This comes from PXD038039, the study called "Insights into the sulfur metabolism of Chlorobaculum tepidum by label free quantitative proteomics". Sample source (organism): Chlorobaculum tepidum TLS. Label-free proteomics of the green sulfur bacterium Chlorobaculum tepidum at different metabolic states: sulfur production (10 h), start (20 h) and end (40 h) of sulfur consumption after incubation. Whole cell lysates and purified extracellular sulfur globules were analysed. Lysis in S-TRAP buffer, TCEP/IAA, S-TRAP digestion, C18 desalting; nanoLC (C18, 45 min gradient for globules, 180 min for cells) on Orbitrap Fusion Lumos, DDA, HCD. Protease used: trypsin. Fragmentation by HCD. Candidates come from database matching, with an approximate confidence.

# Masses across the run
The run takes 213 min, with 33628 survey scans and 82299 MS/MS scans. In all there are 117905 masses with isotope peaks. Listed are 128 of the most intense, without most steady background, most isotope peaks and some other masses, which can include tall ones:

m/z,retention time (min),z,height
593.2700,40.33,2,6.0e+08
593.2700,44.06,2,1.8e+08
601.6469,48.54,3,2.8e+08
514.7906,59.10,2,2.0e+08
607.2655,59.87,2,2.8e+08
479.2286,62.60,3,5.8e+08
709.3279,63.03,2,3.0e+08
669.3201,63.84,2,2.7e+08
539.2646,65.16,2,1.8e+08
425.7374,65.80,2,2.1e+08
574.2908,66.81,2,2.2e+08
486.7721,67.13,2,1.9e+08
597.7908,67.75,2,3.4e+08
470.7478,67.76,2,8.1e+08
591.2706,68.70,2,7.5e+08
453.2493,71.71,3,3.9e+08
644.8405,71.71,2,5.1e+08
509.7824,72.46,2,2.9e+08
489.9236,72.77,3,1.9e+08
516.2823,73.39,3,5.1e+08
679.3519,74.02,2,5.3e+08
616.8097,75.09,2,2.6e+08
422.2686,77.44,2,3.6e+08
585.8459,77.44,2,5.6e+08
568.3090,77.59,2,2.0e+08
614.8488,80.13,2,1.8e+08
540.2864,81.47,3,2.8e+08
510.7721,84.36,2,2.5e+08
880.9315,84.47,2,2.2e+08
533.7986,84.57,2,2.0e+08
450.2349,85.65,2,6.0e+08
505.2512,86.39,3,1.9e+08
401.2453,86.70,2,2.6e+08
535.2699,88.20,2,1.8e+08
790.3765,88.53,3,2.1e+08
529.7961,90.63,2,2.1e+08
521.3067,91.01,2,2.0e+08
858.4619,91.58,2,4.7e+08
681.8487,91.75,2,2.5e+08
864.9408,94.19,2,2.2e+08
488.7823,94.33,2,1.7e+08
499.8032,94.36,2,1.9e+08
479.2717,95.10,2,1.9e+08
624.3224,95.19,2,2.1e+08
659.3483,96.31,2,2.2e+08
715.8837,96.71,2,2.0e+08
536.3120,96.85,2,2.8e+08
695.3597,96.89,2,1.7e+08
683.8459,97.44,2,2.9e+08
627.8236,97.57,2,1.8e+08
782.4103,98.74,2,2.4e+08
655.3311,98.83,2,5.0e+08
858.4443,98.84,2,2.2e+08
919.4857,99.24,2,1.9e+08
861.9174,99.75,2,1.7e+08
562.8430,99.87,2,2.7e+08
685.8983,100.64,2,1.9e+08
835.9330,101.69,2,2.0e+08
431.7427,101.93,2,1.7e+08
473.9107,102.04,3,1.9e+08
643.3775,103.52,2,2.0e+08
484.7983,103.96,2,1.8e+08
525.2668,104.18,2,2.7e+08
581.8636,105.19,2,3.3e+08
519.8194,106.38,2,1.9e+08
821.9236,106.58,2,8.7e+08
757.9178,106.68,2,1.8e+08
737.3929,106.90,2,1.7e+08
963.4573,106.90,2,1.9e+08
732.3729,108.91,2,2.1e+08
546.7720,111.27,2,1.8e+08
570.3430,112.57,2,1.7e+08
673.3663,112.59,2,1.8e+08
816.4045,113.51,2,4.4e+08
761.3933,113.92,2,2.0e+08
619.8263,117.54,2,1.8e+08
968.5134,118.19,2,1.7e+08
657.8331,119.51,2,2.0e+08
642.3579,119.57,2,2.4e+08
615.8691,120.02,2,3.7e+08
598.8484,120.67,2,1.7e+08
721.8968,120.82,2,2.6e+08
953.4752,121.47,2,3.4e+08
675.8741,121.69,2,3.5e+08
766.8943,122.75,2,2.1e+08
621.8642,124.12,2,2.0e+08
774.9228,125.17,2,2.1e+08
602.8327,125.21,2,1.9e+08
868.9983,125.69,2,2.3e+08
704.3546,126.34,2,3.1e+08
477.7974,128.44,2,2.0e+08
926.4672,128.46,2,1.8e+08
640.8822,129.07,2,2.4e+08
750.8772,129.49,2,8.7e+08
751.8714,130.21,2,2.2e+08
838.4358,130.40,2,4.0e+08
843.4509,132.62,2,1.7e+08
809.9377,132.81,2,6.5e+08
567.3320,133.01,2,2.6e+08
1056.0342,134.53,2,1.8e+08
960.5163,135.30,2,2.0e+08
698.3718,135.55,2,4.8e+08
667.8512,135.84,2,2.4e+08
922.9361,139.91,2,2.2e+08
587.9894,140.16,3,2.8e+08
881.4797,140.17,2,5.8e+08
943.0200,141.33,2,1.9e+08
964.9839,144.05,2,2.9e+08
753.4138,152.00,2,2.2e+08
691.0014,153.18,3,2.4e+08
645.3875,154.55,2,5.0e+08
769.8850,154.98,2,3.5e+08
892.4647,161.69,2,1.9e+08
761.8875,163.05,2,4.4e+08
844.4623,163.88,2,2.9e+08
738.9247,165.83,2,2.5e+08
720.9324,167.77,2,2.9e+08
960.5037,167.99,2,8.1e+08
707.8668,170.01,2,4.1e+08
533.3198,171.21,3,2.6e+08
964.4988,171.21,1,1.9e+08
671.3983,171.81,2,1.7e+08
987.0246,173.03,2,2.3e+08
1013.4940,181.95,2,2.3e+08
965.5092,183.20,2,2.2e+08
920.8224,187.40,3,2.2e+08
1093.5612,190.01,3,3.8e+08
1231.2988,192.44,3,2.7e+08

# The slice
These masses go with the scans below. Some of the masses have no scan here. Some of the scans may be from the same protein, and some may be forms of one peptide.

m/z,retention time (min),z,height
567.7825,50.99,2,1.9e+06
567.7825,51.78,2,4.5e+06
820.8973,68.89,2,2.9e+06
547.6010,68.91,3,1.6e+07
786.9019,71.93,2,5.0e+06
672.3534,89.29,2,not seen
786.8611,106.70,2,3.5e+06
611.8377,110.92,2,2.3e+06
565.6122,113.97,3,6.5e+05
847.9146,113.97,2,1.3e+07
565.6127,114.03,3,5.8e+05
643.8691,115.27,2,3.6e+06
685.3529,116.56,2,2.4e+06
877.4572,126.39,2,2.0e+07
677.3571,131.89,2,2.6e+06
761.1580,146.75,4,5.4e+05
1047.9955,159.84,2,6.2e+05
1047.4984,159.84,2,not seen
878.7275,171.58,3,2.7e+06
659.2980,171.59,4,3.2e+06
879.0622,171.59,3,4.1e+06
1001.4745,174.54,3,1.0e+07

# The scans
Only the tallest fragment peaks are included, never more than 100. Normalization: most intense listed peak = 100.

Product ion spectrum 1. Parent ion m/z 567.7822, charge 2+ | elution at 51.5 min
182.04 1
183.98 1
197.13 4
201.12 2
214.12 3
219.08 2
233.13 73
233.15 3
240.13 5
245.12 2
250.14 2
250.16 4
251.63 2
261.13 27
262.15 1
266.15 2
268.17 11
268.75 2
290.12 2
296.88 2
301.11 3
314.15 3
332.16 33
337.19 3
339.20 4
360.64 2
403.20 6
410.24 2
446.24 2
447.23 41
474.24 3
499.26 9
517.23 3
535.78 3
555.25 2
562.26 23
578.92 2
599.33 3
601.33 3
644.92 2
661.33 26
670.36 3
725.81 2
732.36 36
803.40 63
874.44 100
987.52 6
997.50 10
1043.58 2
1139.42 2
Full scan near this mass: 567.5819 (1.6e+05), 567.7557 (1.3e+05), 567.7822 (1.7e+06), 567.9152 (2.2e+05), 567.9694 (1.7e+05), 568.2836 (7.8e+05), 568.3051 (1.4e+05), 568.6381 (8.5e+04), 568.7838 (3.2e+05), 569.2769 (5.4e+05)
Matched peaks: 262.15 = y2 +SR, 447.23 = y5 +GGA, 562.26 = y6 +D, 661.33 = y7 +V, 732.36 = y8 +A, 803.40 = y9 +A, 874.44 = y10 +A, 987.52 = y11 +I, 261.13 = b2 +M[Oxidation]I, 332.16 = b3 +A, 403.20 = b4 +A, 474.24 = b5 +A, 245.12 = y2-NH3, 197.13 = b2-CH4SO, 268.17 = b3-CH4SO, 314.15 = b3-H2O, 339.20 = b4-CH4SO, 410.24 = b5-CH4SO, 233.13 = a2, 446.24 = a5, 535.78 = precursor-CH4SO^2, 214.12 = int(AAA), 301.11 = int(DGGA)
Peptide matches: {"M[Oxidation]IAAAVDGGASR": "99%"}
Source protein: Citramalate synthase (leuA-1, Q8KES0)

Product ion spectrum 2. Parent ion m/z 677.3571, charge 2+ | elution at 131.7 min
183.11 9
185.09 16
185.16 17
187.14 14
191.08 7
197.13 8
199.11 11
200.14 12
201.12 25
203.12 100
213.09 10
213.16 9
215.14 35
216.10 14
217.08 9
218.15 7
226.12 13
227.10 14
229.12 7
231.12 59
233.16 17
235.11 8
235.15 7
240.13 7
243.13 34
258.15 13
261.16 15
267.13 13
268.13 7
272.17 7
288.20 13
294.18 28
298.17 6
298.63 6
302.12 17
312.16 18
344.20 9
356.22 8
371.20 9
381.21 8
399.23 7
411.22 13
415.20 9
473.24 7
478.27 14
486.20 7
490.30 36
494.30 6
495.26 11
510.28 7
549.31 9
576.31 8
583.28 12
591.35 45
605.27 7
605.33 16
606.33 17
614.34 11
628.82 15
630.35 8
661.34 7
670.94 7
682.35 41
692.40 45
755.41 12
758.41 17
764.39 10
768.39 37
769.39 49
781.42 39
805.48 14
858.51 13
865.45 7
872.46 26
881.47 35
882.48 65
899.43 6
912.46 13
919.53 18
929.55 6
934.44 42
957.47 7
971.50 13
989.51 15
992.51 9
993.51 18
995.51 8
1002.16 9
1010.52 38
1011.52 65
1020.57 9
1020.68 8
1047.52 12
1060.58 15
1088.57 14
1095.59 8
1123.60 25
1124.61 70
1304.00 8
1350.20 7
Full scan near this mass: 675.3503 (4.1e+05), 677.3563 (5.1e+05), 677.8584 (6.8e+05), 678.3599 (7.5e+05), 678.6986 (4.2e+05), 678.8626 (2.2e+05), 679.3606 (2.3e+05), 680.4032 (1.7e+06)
Matched peaks: 288.20 = y2 +LR, 490.30 = y4 +TT, 605.33 = y5 +D, 768.39 = y6 +Y, 881.47 = y7 +L, 1010.52 = y8 +E, 1123.60 = y9 +I, 231.12 = b2 +MV, 344.20 = b3 +I, 473.24 = b4 +E, 992.51 = y8-H2O, 203.12 = a2, 356.22 = int(IEL)
Peptide matches: {"MVIELYDTTLR": "99%"}
Source protein: Citramalate synthase (leuA-1, Q8KES0)
Probably mixed in: ANRPAPPDDLINQLDNIR (3+), giving 510.28 = b5, 630.35 = y5, 758.41 = y6, 872.46 = y7, 934.44 = b9, 1047.52 = b10

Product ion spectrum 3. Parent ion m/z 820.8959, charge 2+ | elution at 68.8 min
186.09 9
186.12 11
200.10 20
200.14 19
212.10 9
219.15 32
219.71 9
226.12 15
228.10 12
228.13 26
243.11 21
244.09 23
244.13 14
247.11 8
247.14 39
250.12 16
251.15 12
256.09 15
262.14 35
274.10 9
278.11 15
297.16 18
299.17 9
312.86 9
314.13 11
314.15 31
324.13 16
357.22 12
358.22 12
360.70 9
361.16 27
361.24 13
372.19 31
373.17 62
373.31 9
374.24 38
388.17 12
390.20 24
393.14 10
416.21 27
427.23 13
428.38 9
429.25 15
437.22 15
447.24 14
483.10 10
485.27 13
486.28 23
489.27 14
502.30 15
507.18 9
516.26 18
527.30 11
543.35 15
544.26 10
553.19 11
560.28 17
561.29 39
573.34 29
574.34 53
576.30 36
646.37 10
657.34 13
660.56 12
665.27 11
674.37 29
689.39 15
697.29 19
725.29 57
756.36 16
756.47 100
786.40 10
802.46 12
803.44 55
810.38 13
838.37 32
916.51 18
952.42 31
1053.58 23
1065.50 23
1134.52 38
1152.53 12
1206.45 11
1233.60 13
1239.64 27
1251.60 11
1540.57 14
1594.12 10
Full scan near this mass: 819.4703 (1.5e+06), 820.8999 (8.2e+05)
Matched peaks: 262.14 = y2 +DK, 390.20 = y3 +Q, 489.27 = y4 +V, 576.30 = y5 +S, 689.39 = y6 +L, 803.44 = y7 +N, 916.51 = y8 +I, 1053.58 = y9 +H, 1239.64 = y11 +GE, 274.10 = b3 +DGT, 725.29 = b7, 838.37 = b8 +I, 952.42 = b9 +N, 1065.50 = b10 +L, 1152.53 = b11 +S, 1251.60 = b12 +V, 244.13 = y2-H2O, 372.19 = y3-H2O, 373.17 = y3-NH3, 786.40 = y7-NH3, 256.09 = b3-H2O, 1134.52 = b11-H2O, 1233.60 = b12-H2O, 697.29 = a7, 810.38 = a8, 324.13 = int(GEH), 437.22 = int(GEHI)
Peptide matches: {"DGTQGEHINLSVQDK": "99%"}
Source protein: Citramalate synthase (leuA-1, Q8KES0)

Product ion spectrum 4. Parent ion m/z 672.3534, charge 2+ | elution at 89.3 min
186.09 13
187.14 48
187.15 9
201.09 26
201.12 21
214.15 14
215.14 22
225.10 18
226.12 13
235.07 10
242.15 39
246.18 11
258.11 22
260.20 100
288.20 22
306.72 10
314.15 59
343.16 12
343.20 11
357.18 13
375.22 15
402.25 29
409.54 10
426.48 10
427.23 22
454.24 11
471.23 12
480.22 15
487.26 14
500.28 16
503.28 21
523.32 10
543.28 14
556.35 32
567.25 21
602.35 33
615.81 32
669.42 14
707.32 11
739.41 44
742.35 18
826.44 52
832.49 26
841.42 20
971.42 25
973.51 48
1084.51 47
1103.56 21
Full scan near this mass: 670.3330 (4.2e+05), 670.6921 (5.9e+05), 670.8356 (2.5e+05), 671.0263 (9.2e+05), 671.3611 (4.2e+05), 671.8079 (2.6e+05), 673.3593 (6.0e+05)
Matched peaks: 260.20 = y2 +LK, 375.22 = y3 +D, 503.28 = y4 +Q, 602.35 = y5 +V, 739.41 = y6 +H, 826.44 = y7 +S, 973.51 = y8 +F, 487.26 = y8^2, 615.81 = y11^2 +GAE, 242.15 = b3 +LGA, 742.35 = b7, 841.42 = b8 +V, 1084.51 = b10 +QD, 214.15 = a3, 201.09 = int(AE), 225.10 = int(SH), 258.11 = int(GAE), 343.16 = int(VQD), 357.18 = int(QDL), 471.23 = int(FSHV), 480.22 = int(HVQD)
Peptide matches: {"LGAEFSHVQDLK": "99%"}
Source protein: Citramalate synthase (leuA-1, Q8KES0)

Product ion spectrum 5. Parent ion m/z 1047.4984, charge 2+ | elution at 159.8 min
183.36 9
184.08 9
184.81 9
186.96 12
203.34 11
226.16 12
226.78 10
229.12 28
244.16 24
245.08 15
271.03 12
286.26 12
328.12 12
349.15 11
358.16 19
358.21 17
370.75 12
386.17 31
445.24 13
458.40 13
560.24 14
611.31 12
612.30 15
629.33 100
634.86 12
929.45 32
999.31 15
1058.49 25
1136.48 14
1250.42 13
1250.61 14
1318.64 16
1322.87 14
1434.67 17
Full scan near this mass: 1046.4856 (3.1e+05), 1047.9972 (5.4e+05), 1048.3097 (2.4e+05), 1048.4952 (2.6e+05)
Matched peaks: 244.16 = y2 +PK, 358.21 = y3 +N, 445.24 = y4 +S, 629.33 = y6 +PS, 929.45 = y9 +GGW, 1058.49 = y10 +E, 1318.64 = y12 +FI, 229.12 = b2 +LD, 358.16 = b3 +E, 226.16 = y2-H2O, 611.31 = y6-H2O, 612.30 = y6-NH3, 245.08 = int(DE), 386.17 = int(PSSN)
Peptide matches: {"LDEFGVDFIEGGWPSSNPK": "99%"}
Source protein: Citramalate synthase (leuA-1, Q8KES0)

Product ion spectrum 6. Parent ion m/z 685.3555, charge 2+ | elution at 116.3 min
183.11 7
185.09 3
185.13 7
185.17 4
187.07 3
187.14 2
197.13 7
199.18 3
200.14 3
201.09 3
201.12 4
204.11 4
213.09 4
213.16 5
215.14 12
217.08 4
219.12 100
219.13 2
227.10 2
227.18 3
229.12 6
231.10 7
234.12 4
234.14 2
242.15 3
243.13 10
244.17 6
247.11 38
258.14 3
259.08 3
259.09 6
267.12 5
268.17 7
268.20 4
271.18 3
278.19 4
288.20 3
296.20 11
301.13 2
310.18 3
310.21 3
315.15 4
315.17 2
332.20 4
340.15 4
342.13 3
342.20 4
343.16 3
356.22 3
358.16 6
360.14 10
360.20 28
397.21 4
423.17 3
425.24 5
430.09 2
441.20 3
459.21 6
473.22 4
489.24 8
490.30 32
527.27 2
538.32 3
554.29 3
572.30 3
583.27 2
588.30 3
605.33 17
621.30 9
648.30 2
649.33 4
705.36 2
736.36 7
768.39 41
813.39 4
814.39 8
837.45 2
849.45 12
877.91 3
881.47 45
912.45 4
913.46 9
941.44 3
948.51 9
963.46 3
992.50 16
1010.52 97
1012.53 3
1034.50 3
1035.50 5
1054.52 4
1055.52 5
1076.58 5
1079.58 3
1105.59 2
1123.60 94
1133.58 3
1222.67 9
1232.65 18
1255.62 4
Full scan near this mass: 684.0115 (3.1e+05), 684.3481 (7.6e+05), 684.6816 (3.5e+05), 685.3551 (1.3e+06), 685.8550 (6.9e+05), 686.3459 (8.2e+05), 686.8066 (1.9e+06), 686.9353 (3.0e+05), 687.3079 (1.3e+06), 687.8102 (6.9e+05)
Compared with scan 2, the neutral mass is about 16.00 Da heavier. Shared peaks include that scan's y2, y4, y5, y6, y7, y8 and y9. Moved by the same mass: scan 2's b2 to 247.11, b3 to 360.20, b4 to 489.24.
Matched peaks: 288.20 = y2 +LR, 490.30 = y4 +TT, 605.33 = y5 +D, 768.39 = y6 +Y, 881.47 = y7 +L, 1010.52 = y8 +E, 1123.60 = y9 +I, 1222.67 = y10 +V, 247.11 = b2 +M[Oxidation]V, 360.20 = b3 +I, 489.24 = b4 +E, 271.18 = y2-NH3, 588.30 = y5-NH3, 992.50 = y8-H2O, 1105.59 = y9-H2O, 183.11 = b2-CH4SO, 296.20 = b3-CH4SO, 425.24 = b4-CH4SO, 538.32 = b5-CH4SO, 963.46 = b8-H2O, 219.12 = a2, 332.20 = a3, 185.17 = int(VI-CO), 187.14 = int(TL-CO), 197.13 = int(TL-H2O), 213.16 = int(VI), 215.14 = int(TL), 217.08 = int(DT), 243.13 = int(IE), 342.20 = int(VIE), 356.22 = int(IEL)
Peptide matches: {"M[Oxidation]VIELYDTTLR": "99%"}
Source protein: Citramalate synthase (leuA-1, Q8KES0)
Probably mixed in: WQIMINGESYK (2+), giving 310.18 = y2, 315.15 = b2, 397.21 = y3, 583.27 = y5, 941.44 = y8, 1054.52 = y9

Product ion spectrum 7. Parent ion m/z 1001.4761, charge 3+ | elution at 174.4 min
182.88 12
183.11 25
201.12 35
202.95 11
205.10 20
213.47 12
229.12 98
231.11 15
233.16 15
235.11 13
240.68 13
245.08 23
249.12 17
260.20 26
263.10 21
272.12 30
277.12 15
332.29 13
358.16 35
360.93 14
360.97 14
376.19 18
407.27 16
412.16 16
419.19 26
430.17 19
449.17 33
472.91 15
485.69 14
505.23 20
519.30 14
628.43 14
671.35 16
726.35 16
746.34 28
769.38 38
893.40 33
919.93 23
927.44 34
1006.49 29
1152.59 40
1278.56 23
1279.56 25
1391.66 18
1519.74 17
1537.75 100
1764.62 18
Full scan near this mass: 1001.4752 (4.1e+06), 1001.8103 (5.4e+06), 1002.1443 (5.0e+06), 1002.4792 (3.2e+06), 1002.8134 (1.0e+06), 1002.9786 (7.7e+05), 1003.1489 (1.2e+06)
Relative to scan 5, the neutral mass is about 908.42 Da heavier. Shared peaks include that scan's b2 and b3. Shifted by that mass: scan 5's y2 to 1152.59 (y9 here), y6 to 1537.75 (y13 here).
Matched peaks: 260.20 = y2 +LK, 407.27 = y3 +F, 927.44 = y7, 1152.59 = y9 +PK, 1537.75 = y13, 769.38 = y13^2, 229.12 = b2 +LD, 358.16 = b3 +E, 505.23 = b4 +F, 1519.74 = y13-H2O, 201.12 = a2, 205.10 = int(FG), 235.11 = int(DF-CO), 245.08 = int(DE), 249.12 = int(EF-CO), 263.10 = int(DF), 272.12 = int(GVD), 277.12 = int(EF), 376.19 = int(DFI), 419.19 = int(FGVD), 430.17 = int(EGGW), 449.17 = int(DEFG), 746.34 = int(PKDEEF)
Peptide matches: {"LDEFGVDFIEGGWPSSNPKDEEFFLK": "90%"}
Source protein: Citramalate synthase (leuA-1, Q8KES0)

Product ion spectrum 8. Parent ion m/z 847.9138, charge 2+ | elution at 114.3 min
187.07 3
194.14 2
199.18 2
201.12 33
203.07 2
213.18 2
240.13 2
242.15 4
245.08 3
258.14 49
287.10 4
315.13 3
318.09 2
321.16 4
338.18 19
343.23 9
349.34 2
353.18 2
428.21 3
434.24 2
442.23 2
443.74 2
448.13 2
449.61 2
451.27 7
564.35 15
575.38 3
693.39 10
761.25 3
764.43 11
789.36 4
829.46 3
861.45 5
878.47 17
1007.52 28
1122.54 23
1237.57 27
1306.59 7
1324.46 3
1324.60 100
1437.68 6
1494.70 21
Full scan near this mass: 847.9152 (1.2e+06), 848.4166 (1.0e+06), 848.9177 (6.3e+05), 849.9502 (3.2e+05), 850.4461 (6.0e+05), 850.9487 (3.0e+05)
Matched peaks: 338.18 = y2 +YR, 451.27 = y3 +I, 564.35 = y4 +L, 693.39 = y5 +E, 764.43 = y6 +A, 878.47 = y7 +N, 1007.52 = y8 +E, 1122.54 = y9 +D, 1237.57 = y10 +D, 1324.60 = y11 +S, 1437.68 = y12 +I, 1494.70 = y13 +G, 201.12 = b2 +SL, 258.14 = b3 +G, 321.16 = y2-NH3, 434.24 = y3-NH3, 861.45 = y7-NH3, 1306.59 = y11-H2O, 240.13 = b3-H2O, 203.07 = int(SD), 245.08 = int(DE), 315.13 = int(ENA), 318.09 = int(SDD), 428.21 = int(NAEL)
Peptide matches: {"SLGISDDENAELIYR": "99%"}
Source protein: Citramalate synthase (leuA-1, Q8KES0)

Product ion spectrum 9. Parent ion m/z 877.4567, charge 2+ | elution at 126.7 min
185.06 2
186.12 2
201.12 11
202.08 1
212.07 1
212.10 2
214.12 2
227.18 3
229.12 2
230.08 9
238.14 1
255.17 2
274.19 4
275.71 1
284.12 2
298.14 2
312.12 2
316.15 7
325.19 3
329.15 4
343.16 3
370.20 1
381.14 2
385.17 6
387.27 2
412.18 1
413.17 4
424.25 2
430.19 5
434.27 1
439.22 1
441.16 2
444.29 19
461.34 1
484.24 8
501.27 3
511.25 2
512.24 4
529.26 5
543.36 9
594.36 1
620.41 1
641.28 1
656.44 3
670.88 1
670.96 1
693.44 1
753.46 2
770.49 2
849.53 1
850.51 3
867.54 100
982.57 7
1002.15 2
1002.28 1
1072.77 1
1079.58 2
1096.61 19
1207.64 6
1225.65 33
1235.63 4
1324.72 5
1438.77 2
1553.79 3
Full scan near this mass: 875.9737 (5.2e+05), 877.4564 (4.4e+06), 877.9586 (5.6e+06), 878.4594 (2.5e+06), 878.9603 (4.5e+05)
Matched peaks: 274.19 = y2 +VR, 387.27 = y3 +L, 444.29 = y4 +G, 543.36 = y5 +V, 656.44 = y6 +L, 770.49 = y7 +N, 867.54 = y8 +P, 434.27 = y8^2, 982.57 = y9 +D, 1096.61 = y10 +N, 1225.65 = y11 +E, 1324.72 = y12 +V, 1438.77 = y13 +N, 1553.79 = y14 +D, 201.12 = b2 +SL, 316.15 = b3 +D, 430.19 = b4 +N, 529.26 = b5 +V, 753.46 = y7-NH3, 850.51 = y8-NH3, 1079.58 = y10-NH3, 1207.64 = y11-H2O, 298.14 = b3-H2O, 412.18 = b4-H2O, 413.17 = b4-NH3, 511.25 = b5-H2O, 512.24 = b5-NH3, 641.28 = b6-NH3, 501.27 = a5, 186.12 = int(NV-CO), 202.08 = int(DN-CO), 212.10 = int(PN), 214.12 = int(NV), 229.12 = int(LD), 230.08 = int(DN), 325.19 = int(PNL), 329.15 = int(DNV), 343.16 = int(LDN), 424.25 = int(PNLV), 594.36 = int(PNLVGL)
Peptide matches: {"SLDNVENDPNLVGLVR": "99%"}
Source protein: Citramalate synthase (leuA-1, Q8KES0)

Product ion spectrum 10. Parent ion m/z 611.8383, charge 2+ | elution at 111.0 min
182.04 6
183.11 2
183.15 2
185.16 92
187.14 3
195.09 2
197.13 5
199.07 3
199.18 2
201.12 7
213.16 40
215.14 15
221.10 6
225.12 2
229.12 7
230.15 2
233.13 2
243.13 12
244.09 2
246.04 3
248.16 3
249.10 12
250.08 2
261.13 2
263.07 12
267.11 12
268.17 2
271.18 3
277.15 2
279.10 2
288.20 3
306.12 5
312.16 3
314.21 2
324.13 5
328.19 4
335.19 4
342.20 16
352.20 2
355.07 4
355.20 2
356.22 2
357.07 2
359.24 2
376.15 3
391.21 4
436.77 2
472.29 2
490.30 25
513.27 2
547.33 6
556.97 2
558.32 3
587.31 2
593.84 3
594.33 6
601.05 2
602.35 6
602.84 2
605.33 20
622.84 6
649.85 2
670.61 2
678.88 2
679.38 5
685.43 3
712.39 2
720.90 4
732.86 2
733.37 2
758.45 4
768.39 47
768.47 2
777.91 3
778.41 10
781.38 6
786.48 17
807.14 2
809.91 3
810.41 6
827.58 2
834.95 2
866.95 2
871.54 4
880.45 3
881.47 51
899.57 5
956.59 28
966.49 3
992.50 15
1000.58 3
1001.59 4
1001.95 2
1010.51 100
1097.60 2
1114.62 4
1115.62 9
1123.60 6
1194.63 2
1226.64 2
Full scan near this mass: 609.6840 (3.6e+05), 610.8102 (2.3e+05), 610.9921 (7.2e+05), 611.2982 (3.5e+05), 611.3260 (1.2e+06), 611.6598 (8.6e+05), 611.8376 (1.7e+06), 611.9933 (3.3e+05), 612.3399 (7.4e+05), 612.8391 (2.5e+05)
Relative to scan 2, the neutral mass is about 131.04 Da lighter. Recurring here: scan 2's y2, y4, y5, y6, y7, y8 and y9. Shifted by that mass: scan 2's b3 to 213.16 (b2 here), b4 to 342.20 (b3 here).
Matched peaks: 288.20 = y2 +LR, 490.30 = y4 +TT, 605.33 = y5 +D, 768.39 = y6 +Y, 881.47 = y7 +L, 1010.51 = y8 +E, 1123.60 = y9 +I, 213.16 = b2 +VI, 342.20 = b3 +E, 271.18 = y2-NH3, 472.29 = y4-H2O, 587.31 = y5-H2O, 992.50 = y8-H2O, 185.16 = a2, 314.21 = a3, 187.14 = int(TL-CO), 197.13 = int(TL-H2O), 215.14 = int(TL), 225.12 = int(IE-H2O), 243.13 = int(IE), 277.15 = int(LY), 279.10 = int(YD), 356.22 = int(IEL)
Peptide matches: {"VIELYDTTLR": "99%"}
Source protein: Citramalate synthase (leuA-1, Q8KES0)
Probably mixed in: VLDM[Oxidation]LENEIRPGISTK (3+), giving 248.16 = y2, 328.19 = b3, 335.19 = y3, 602.35 = y6, 758.45 = y7, 871.54 = y8, 1000.58 = y9, 1114.62 = y10

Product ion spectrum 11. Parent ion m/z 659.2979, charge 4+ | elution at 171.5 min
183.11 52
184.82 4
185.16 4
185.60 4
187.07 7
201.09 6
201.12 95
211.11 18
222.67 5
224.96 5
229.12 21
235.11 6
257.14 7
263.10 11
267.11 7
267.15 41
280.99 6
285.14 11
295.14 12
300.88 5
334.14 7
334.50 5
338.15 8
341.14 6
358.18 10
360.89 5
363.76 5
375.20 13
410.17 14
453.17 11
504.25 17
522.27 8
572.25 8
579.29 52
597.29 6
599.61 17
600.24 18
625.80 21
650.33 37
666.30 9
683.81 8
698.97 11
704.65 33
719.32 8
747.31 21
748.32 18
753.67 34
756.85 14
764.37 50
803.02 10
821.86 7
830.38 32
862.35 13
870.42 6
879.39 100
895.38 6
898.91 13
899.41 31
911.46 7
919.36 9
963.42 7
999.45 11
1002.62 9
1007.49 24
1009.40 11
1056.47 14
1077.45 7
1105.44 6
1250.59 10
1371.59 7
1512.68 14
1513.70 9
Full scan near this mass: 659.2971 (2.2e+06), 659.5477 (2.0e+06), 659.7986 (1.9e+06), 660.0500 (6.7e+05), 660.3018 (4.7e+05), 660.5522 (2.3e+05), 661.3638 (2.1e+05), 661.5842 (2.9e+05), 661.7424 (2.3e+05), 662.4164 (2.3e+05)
Matched peaks: 375.20 = y3 +AER, 522.27 = y4 +F, 579.29 = y5 +G, 650.33 = y6 +A, 764.37 = y7 +N, 879.39 = y8 +D, 1007.49 = y9 +K, 504.25 = y9^2, 597.29 = y10^2 +W, 1250.59 = y11 +G, 625.80 = y11^2, 1512.68 = y13 +FD, 756.85 = y13^2, 830.38 = y14^2 +F, 898.91 = y15^2 +H, 599.61 = y15^3, 963.42 = y16^2 +E, 666.30 = y17^3 +A, 1056.47 = y18^2 +D, 704.65 = y18^3, 753.67 = y19^3 +F, 229.12 = b2 +EV, 211.11 = b2-H2O, 358.18 = b3-H2O, 201.12 = a2, 187.07 = int(DA), 201.09 = int(AE), 235.11 = int(FD-CO), 257.14 = int(HF-CO), 263.10 = int(FD), 267.11 = int(EH), 267.15 = int(FF-CO), 285.14 = int(HF), 295.14 = int(FF), 334.14 = int(FDA), 338.15 = int(AEH), 410.17 = int(FFD), 453.17 = int(DAEH)
Peptide matches: {"EVFFDAEHFFDGWKDNAGFAER": "99%"}
Source protein: Citramalate synthase (leuA-1, Q8KES0)

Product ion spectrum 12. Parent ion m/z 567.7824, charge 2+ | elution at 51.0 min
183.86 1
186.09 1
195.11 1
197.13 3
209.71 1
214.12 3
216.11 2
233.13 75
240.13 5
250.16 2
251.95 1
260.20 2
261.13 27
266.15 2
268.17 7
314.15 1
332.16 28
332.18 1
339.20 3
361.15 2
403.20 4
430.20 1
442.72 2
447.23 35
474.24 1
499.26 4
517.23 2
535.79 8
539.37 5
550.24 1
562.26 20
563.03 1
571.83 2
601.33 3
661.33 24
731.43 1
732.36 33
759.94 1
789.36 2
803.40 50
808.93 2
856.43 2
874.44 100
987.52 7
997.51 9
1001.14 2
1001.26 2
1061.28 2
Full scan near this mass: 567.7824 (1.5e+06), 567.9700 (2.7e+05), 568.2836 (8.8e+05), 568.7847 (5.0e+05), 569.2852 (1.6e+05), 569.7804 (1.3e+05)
The same precursor as scan 1. Recurring here: that scan's b5, y5, y6, y7, y8, y9, y10 and y11.
Matched peaks: 447.23 = y5, 562.26 = y6 +D, 661.33 = y7 +V, 732.36 = y8 +A, 803.40 = y9 +A, 874.44 = y10 +A, 987.52 = y11 +I, 261.13 = b2 +M[Oxidation]I, 332.16 = b3 +A, 403.20 = b4 +A, 474.24 = b5 +A, 430.20 = y5-NH3, 856.43 = y10-H2O, 197.13 = b2-CH4SO, 268.17 = b3-CH4SO, 314.15 = b3-H2O, 339.20 = b4-CH4SO, 233.13 = a2, 186.09 = int(GGA), 214.12 = int(AAA)
Peptide matches: {"M[Oxidation]IAAAVDGGASR": "99%"}
Source protein: Citramalate synthase (leuA-1, Q8KES0)

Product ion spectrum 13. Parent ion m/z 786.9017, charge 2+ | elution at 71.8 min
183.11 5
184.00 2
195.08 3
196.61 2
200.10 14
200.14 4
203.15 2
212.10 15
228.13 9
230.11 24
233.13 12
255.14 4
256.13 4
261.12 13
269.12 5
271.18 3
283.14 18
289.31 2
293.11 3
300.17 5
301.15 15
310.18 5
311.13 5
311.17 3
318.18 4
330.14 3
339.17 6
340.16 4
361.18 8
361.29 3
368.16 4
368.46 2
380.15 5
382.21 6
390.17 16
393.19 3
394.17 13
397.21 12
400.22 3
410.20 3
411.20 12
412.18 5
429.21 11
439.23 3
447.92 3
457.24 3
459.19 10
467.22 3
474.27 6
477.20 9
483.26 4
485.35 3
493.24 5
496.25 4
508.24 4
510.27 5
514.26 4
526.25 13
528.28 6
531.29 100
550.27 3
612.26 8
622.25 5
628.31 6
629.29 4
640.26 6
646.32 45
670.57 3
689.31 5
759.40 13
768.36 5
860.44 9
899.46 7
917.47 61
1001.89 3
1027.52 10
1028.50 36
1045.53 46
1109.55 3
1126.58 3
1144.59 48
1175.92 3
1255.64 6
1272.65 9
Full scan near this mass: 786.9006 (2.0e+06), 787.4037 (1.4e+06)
Matched peaks: 361.18 = y3 +GER, 474.27 = y4 +I, 531.29 = y5 +G, 646.32 = y6 +N[Deamidated], 759.40 = y7 +I, 860.44 = y8 +T, 917.47 = y9 +G, 1045.53 = y10 +Q, 1144.59 = y11 +V, 1272.65 = y12 +Q, 200.10 = b3 +AGA, 301.15 = b4 +T, 429.21 = b5 +Q, 528.28 = b6 +V, 457.24 = y4-NH3, 514.26 = y5-NH3, 628.31 = y6-H2O, 629.29 = y6-NH3, 899.46 = y9-H2O, 1027.52 = y10-H2O, 1028.50 = y10-NH3, 1126.58 = y11-H2O, 1255.64 = y12-NH3, 283.14 = b4-H2O, 411.20 = b5-H2O, 412.18 = b5-NH3, 510.27 = b6-H2O, 200.14 = int(QV-CO), 212.10 = int(TQ-H2O), 228.13 = int(QV), 230.11 = int(TQ), 400.22 = int(ATQV)
Peptide matches: {"AGATQVQGTIN[Deamidated]GIGER": "99%"}
Source protein: Citramalate synthase (leuA-1, Q8KES0)

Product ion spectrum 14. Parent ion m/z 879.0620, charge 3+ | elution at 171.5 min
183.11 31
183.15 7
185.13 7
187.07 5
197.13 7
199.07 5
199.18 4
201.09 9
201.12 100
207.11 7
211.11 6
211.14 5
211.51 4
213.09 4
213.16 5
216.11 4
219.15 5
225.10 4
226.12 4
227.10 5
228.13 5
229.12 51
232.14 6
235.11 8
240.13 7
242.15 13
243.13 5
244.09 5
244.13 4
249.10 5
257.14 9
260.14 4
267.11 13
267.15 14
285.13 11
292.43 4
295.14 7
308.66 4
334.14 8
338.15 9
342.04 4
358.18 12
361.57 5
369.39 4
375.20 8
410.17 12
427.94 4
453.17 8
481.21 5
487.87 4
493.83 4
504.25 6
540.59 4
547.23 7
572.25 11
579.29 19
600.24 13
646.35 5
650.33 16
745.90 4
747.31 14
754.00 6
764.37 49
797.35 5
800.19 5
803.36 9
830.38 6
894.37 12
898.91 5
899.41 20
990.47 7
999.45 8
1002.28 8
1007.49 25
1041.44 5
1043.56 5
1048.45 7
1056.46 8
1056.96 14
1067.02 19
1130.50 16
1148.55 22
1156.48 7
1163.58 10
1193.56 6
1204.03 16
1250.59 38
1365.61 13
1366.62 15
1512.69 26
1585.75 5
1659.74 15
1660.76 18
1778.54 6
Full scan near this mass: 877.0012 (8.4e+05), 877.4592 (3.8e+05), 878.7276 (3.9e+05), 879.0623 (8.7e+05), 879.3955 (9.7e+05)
Matched peaks: 375.20 = y3 +AER, 579.29 = y5 +GF, 650.33 = y6 +A, 764.37 = y7 +N, 1007.49 = y9 +KD, 504.25 = y9^2, 1193.56 = y10 +W, 1250.59 = y11 +G, 1365.61 = y12 +D, 1512.69 = y13 +F, 1659.74 = y14 +F, 830.38 = y14^2, 898.91 = y15^2 +H, 1056.46 = y18^2 +DAE, 229.12 = b2 +EV, 1056.96 = b18^2, 1130.50 = b19^2 +F, 990.47 = y9-NH3, 211.11 = b2-H2O, 358.18 = b3-H2O, 1048.45 = b18-NH3^2, 201.12 = a2, 187.07 = int(DA), 201.09 = int(AE), 244.13 = int(KD), 249.10 = int(EH-H2O), 257.14 = int(HF-CO), 267.11 = int(EH), 267.15 = int(FF-CO), 285.13 = int(HF), 295.14 = int(FF), 334.14 = int(FDA), 338.15 = int(AEH), 410.17 = int(FFD), 453.17 = int(DAEH), 481.21 = int(FFDA), 547.23 = int(HFFD), 899.41 = y15^2 isotope, 1366.62 = y12 isotope, 1660.76 = y14 isotope
Peptide matches: {"EVFFDAEHFFDGWKDNAGFAER at M+1": "99%"}
Source protein: Citramalate synthase (leuA-1, Q8KES0)

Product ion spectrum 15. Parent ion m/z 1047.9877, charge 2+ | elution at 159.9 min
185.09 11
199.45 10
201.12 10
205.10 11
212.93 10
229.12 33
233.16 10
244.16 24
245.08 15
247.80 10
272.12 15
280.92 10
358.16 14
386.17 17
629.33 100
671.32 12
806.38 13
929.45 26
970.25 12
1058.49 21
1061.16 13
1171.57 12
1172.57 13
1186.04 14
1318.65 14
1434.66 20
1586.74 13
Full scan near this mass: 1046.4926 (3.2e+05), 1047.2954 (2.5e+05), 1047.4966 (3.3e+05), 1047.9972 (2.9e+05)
Matched peaks: 244.16 = y2 +PK, 629.33 = y6, 929.45 = y9 +GGW, 1058.49 = y10 +E, 1171.57 = y11 +I, 1318.65 = y12 +F, 229.12 = b2 +LD, 358.16 = b3 +E, 201.12 = a2, 185.09 = int(PS), 205.10 = int(FG), 245.08 = int(DE), 272.12 = int(GVD), 386.17 = int(PSSN), 1172.57 = y11 isotope
Peptide matches: {"LDEFGVDFIEGGWPSSNPK at M+1": "90%"}
Source protein: Citramalate synthase (leuA-1, Q8KES0)

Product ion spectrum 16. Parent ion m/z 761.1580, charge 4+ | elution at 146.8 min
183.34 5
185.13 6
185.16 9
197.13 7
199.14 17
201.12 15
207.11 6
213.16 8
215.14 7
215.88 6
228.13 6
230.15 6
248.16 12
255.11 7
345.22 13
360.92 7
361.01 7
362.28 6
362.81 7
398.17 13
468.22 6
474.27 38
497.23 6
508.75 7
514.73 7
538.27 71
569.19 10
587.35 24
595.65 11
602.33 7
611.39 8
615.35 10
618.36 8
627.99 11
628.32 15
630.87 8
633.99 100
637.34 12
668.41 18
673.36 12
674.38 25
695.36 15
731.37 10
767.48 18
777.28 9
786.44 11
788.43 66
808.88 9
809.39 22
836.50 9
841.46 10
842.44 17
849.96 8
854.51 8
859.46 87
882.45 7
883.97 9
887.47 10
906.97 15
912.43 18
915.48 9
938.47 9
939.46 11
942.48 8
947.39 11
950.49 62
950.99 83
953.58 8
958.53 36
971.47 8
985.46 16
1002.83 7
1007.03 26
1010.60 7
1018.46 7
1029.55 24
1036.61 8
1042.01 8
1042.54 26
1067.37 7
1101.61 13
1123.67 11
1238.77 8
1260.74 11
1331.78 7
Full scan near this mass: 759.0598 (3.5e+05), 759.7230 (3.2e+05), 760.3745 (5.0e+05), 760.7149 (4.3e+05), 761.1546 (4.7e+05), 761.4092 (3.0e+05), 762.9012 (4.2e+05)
Matched peaks: 345.22 = y3 +AVR, 474.27 = y4 +E, 587.35 = y5 +I, 674.38 = y6 +S, 788.43 = y7 +N, 859.46 = y8 +A, 958.53 = y9 +V, 611.39 = b5, 668.41 = b6 +G, 767.48 = b7 +V, 854.51 = b8 +S, 953.58 = b9 +V, 1010.60 = b10 +G, 1123.67 = b11 +I, 1260.74 = b12 +H, 630.87 = b12^2, 1331.78 = b13 +A, 595.65 = b17^3, 950.49 = b18^2 +D, 633.99 = b18^3, 1007.03 = b19^2 +L, 1042.54 = b20^2 +A, 695.36 = b20^3, 841.46 = y8-H2O, 842.44 = y8-NH3, 882.45 = y17-H2O^2, 836.50 = b8-H2O, 883.97 = b17-H2O^2, 185.13 = int(LA), 201.12 = int(SI), 950.99 = b18^2 isotope
Peptide matches: {"VREIIGVSVGIHAHNDSDLAVANSIEAVR": "99%"}
Source protein: Citramalate synthase (leuA-1, Q8KES0)

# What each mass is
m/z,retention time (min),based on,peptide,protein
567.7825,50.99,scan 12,M[Oxidation]IAAAVDGGASR,leuA-1
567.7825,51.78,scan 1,M[Oxidation]IAAAVDGGASR,leuA-1
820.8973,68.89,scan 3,DGTQGEHINLSVQDK,leuA-1
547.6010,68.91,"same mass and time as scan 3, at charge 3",DGTQGEHINLSVQDK,leuA-1
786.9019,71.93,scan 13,AGATQVQGTIN[Deamidated]GIGER,leuA-1
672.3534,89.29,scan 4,LGAEFSHVQDLK,leuA-1
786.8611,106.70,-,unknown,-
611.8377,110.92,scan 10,VIELYDTTLR,leuA-1
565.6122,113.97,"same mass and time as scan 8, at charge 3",SLGISDDENAELIYR,leuA-1
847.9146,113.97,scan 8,SLGISDDENAELIYR,leuA-1
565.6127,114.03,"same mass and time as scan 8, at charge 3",SLGISDDENAELIYR,leuA-1
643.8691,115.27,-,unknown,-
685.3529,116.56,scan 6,M[Oxidation]VIELYDTTLR,leuA-1
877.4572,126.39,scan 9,SLDNVENDPNLVGLVR,leuA-1
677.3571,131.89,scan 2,MVIELYDTTLR,leuA-1
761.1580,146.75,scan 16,VREIIGVSVGIHAHNDSDLAVANSIEAVR,leuA-1
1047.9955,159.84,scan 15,LDEFGVDFIEGGWPSSNPK at M+1,leuA-1
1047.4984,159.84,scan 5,LDEFGVDFIEGGWPSSNPK,leuA-1
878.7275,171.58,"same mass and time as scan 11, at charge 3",EVFFDAEHFFDGWKDNAGFAER,leuA-1
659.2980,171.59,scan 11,EVFFDAEHFFDGWKDNAGFAER,leuA-1
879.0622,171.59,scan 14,EVFFDAEHFFDGWKDNAGFAER at M+1,leuA-1
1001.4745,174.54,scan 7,LDEFGVDFIEGGWPSSNPKDEEFFLK,leuA-1

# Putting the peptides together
- Scans 1, 2, 3, 4, 5, 6, 7, 8, 9, 10, 11, 12, 13, 14, 15 and 16: 12 peptides of Citramalate synthase (leuA-1, Q8KES0). These scans cover residues 1-26, 33-58, 78-93, 113-127, 138-171, 193-237 and 254-265 of its 534 residues.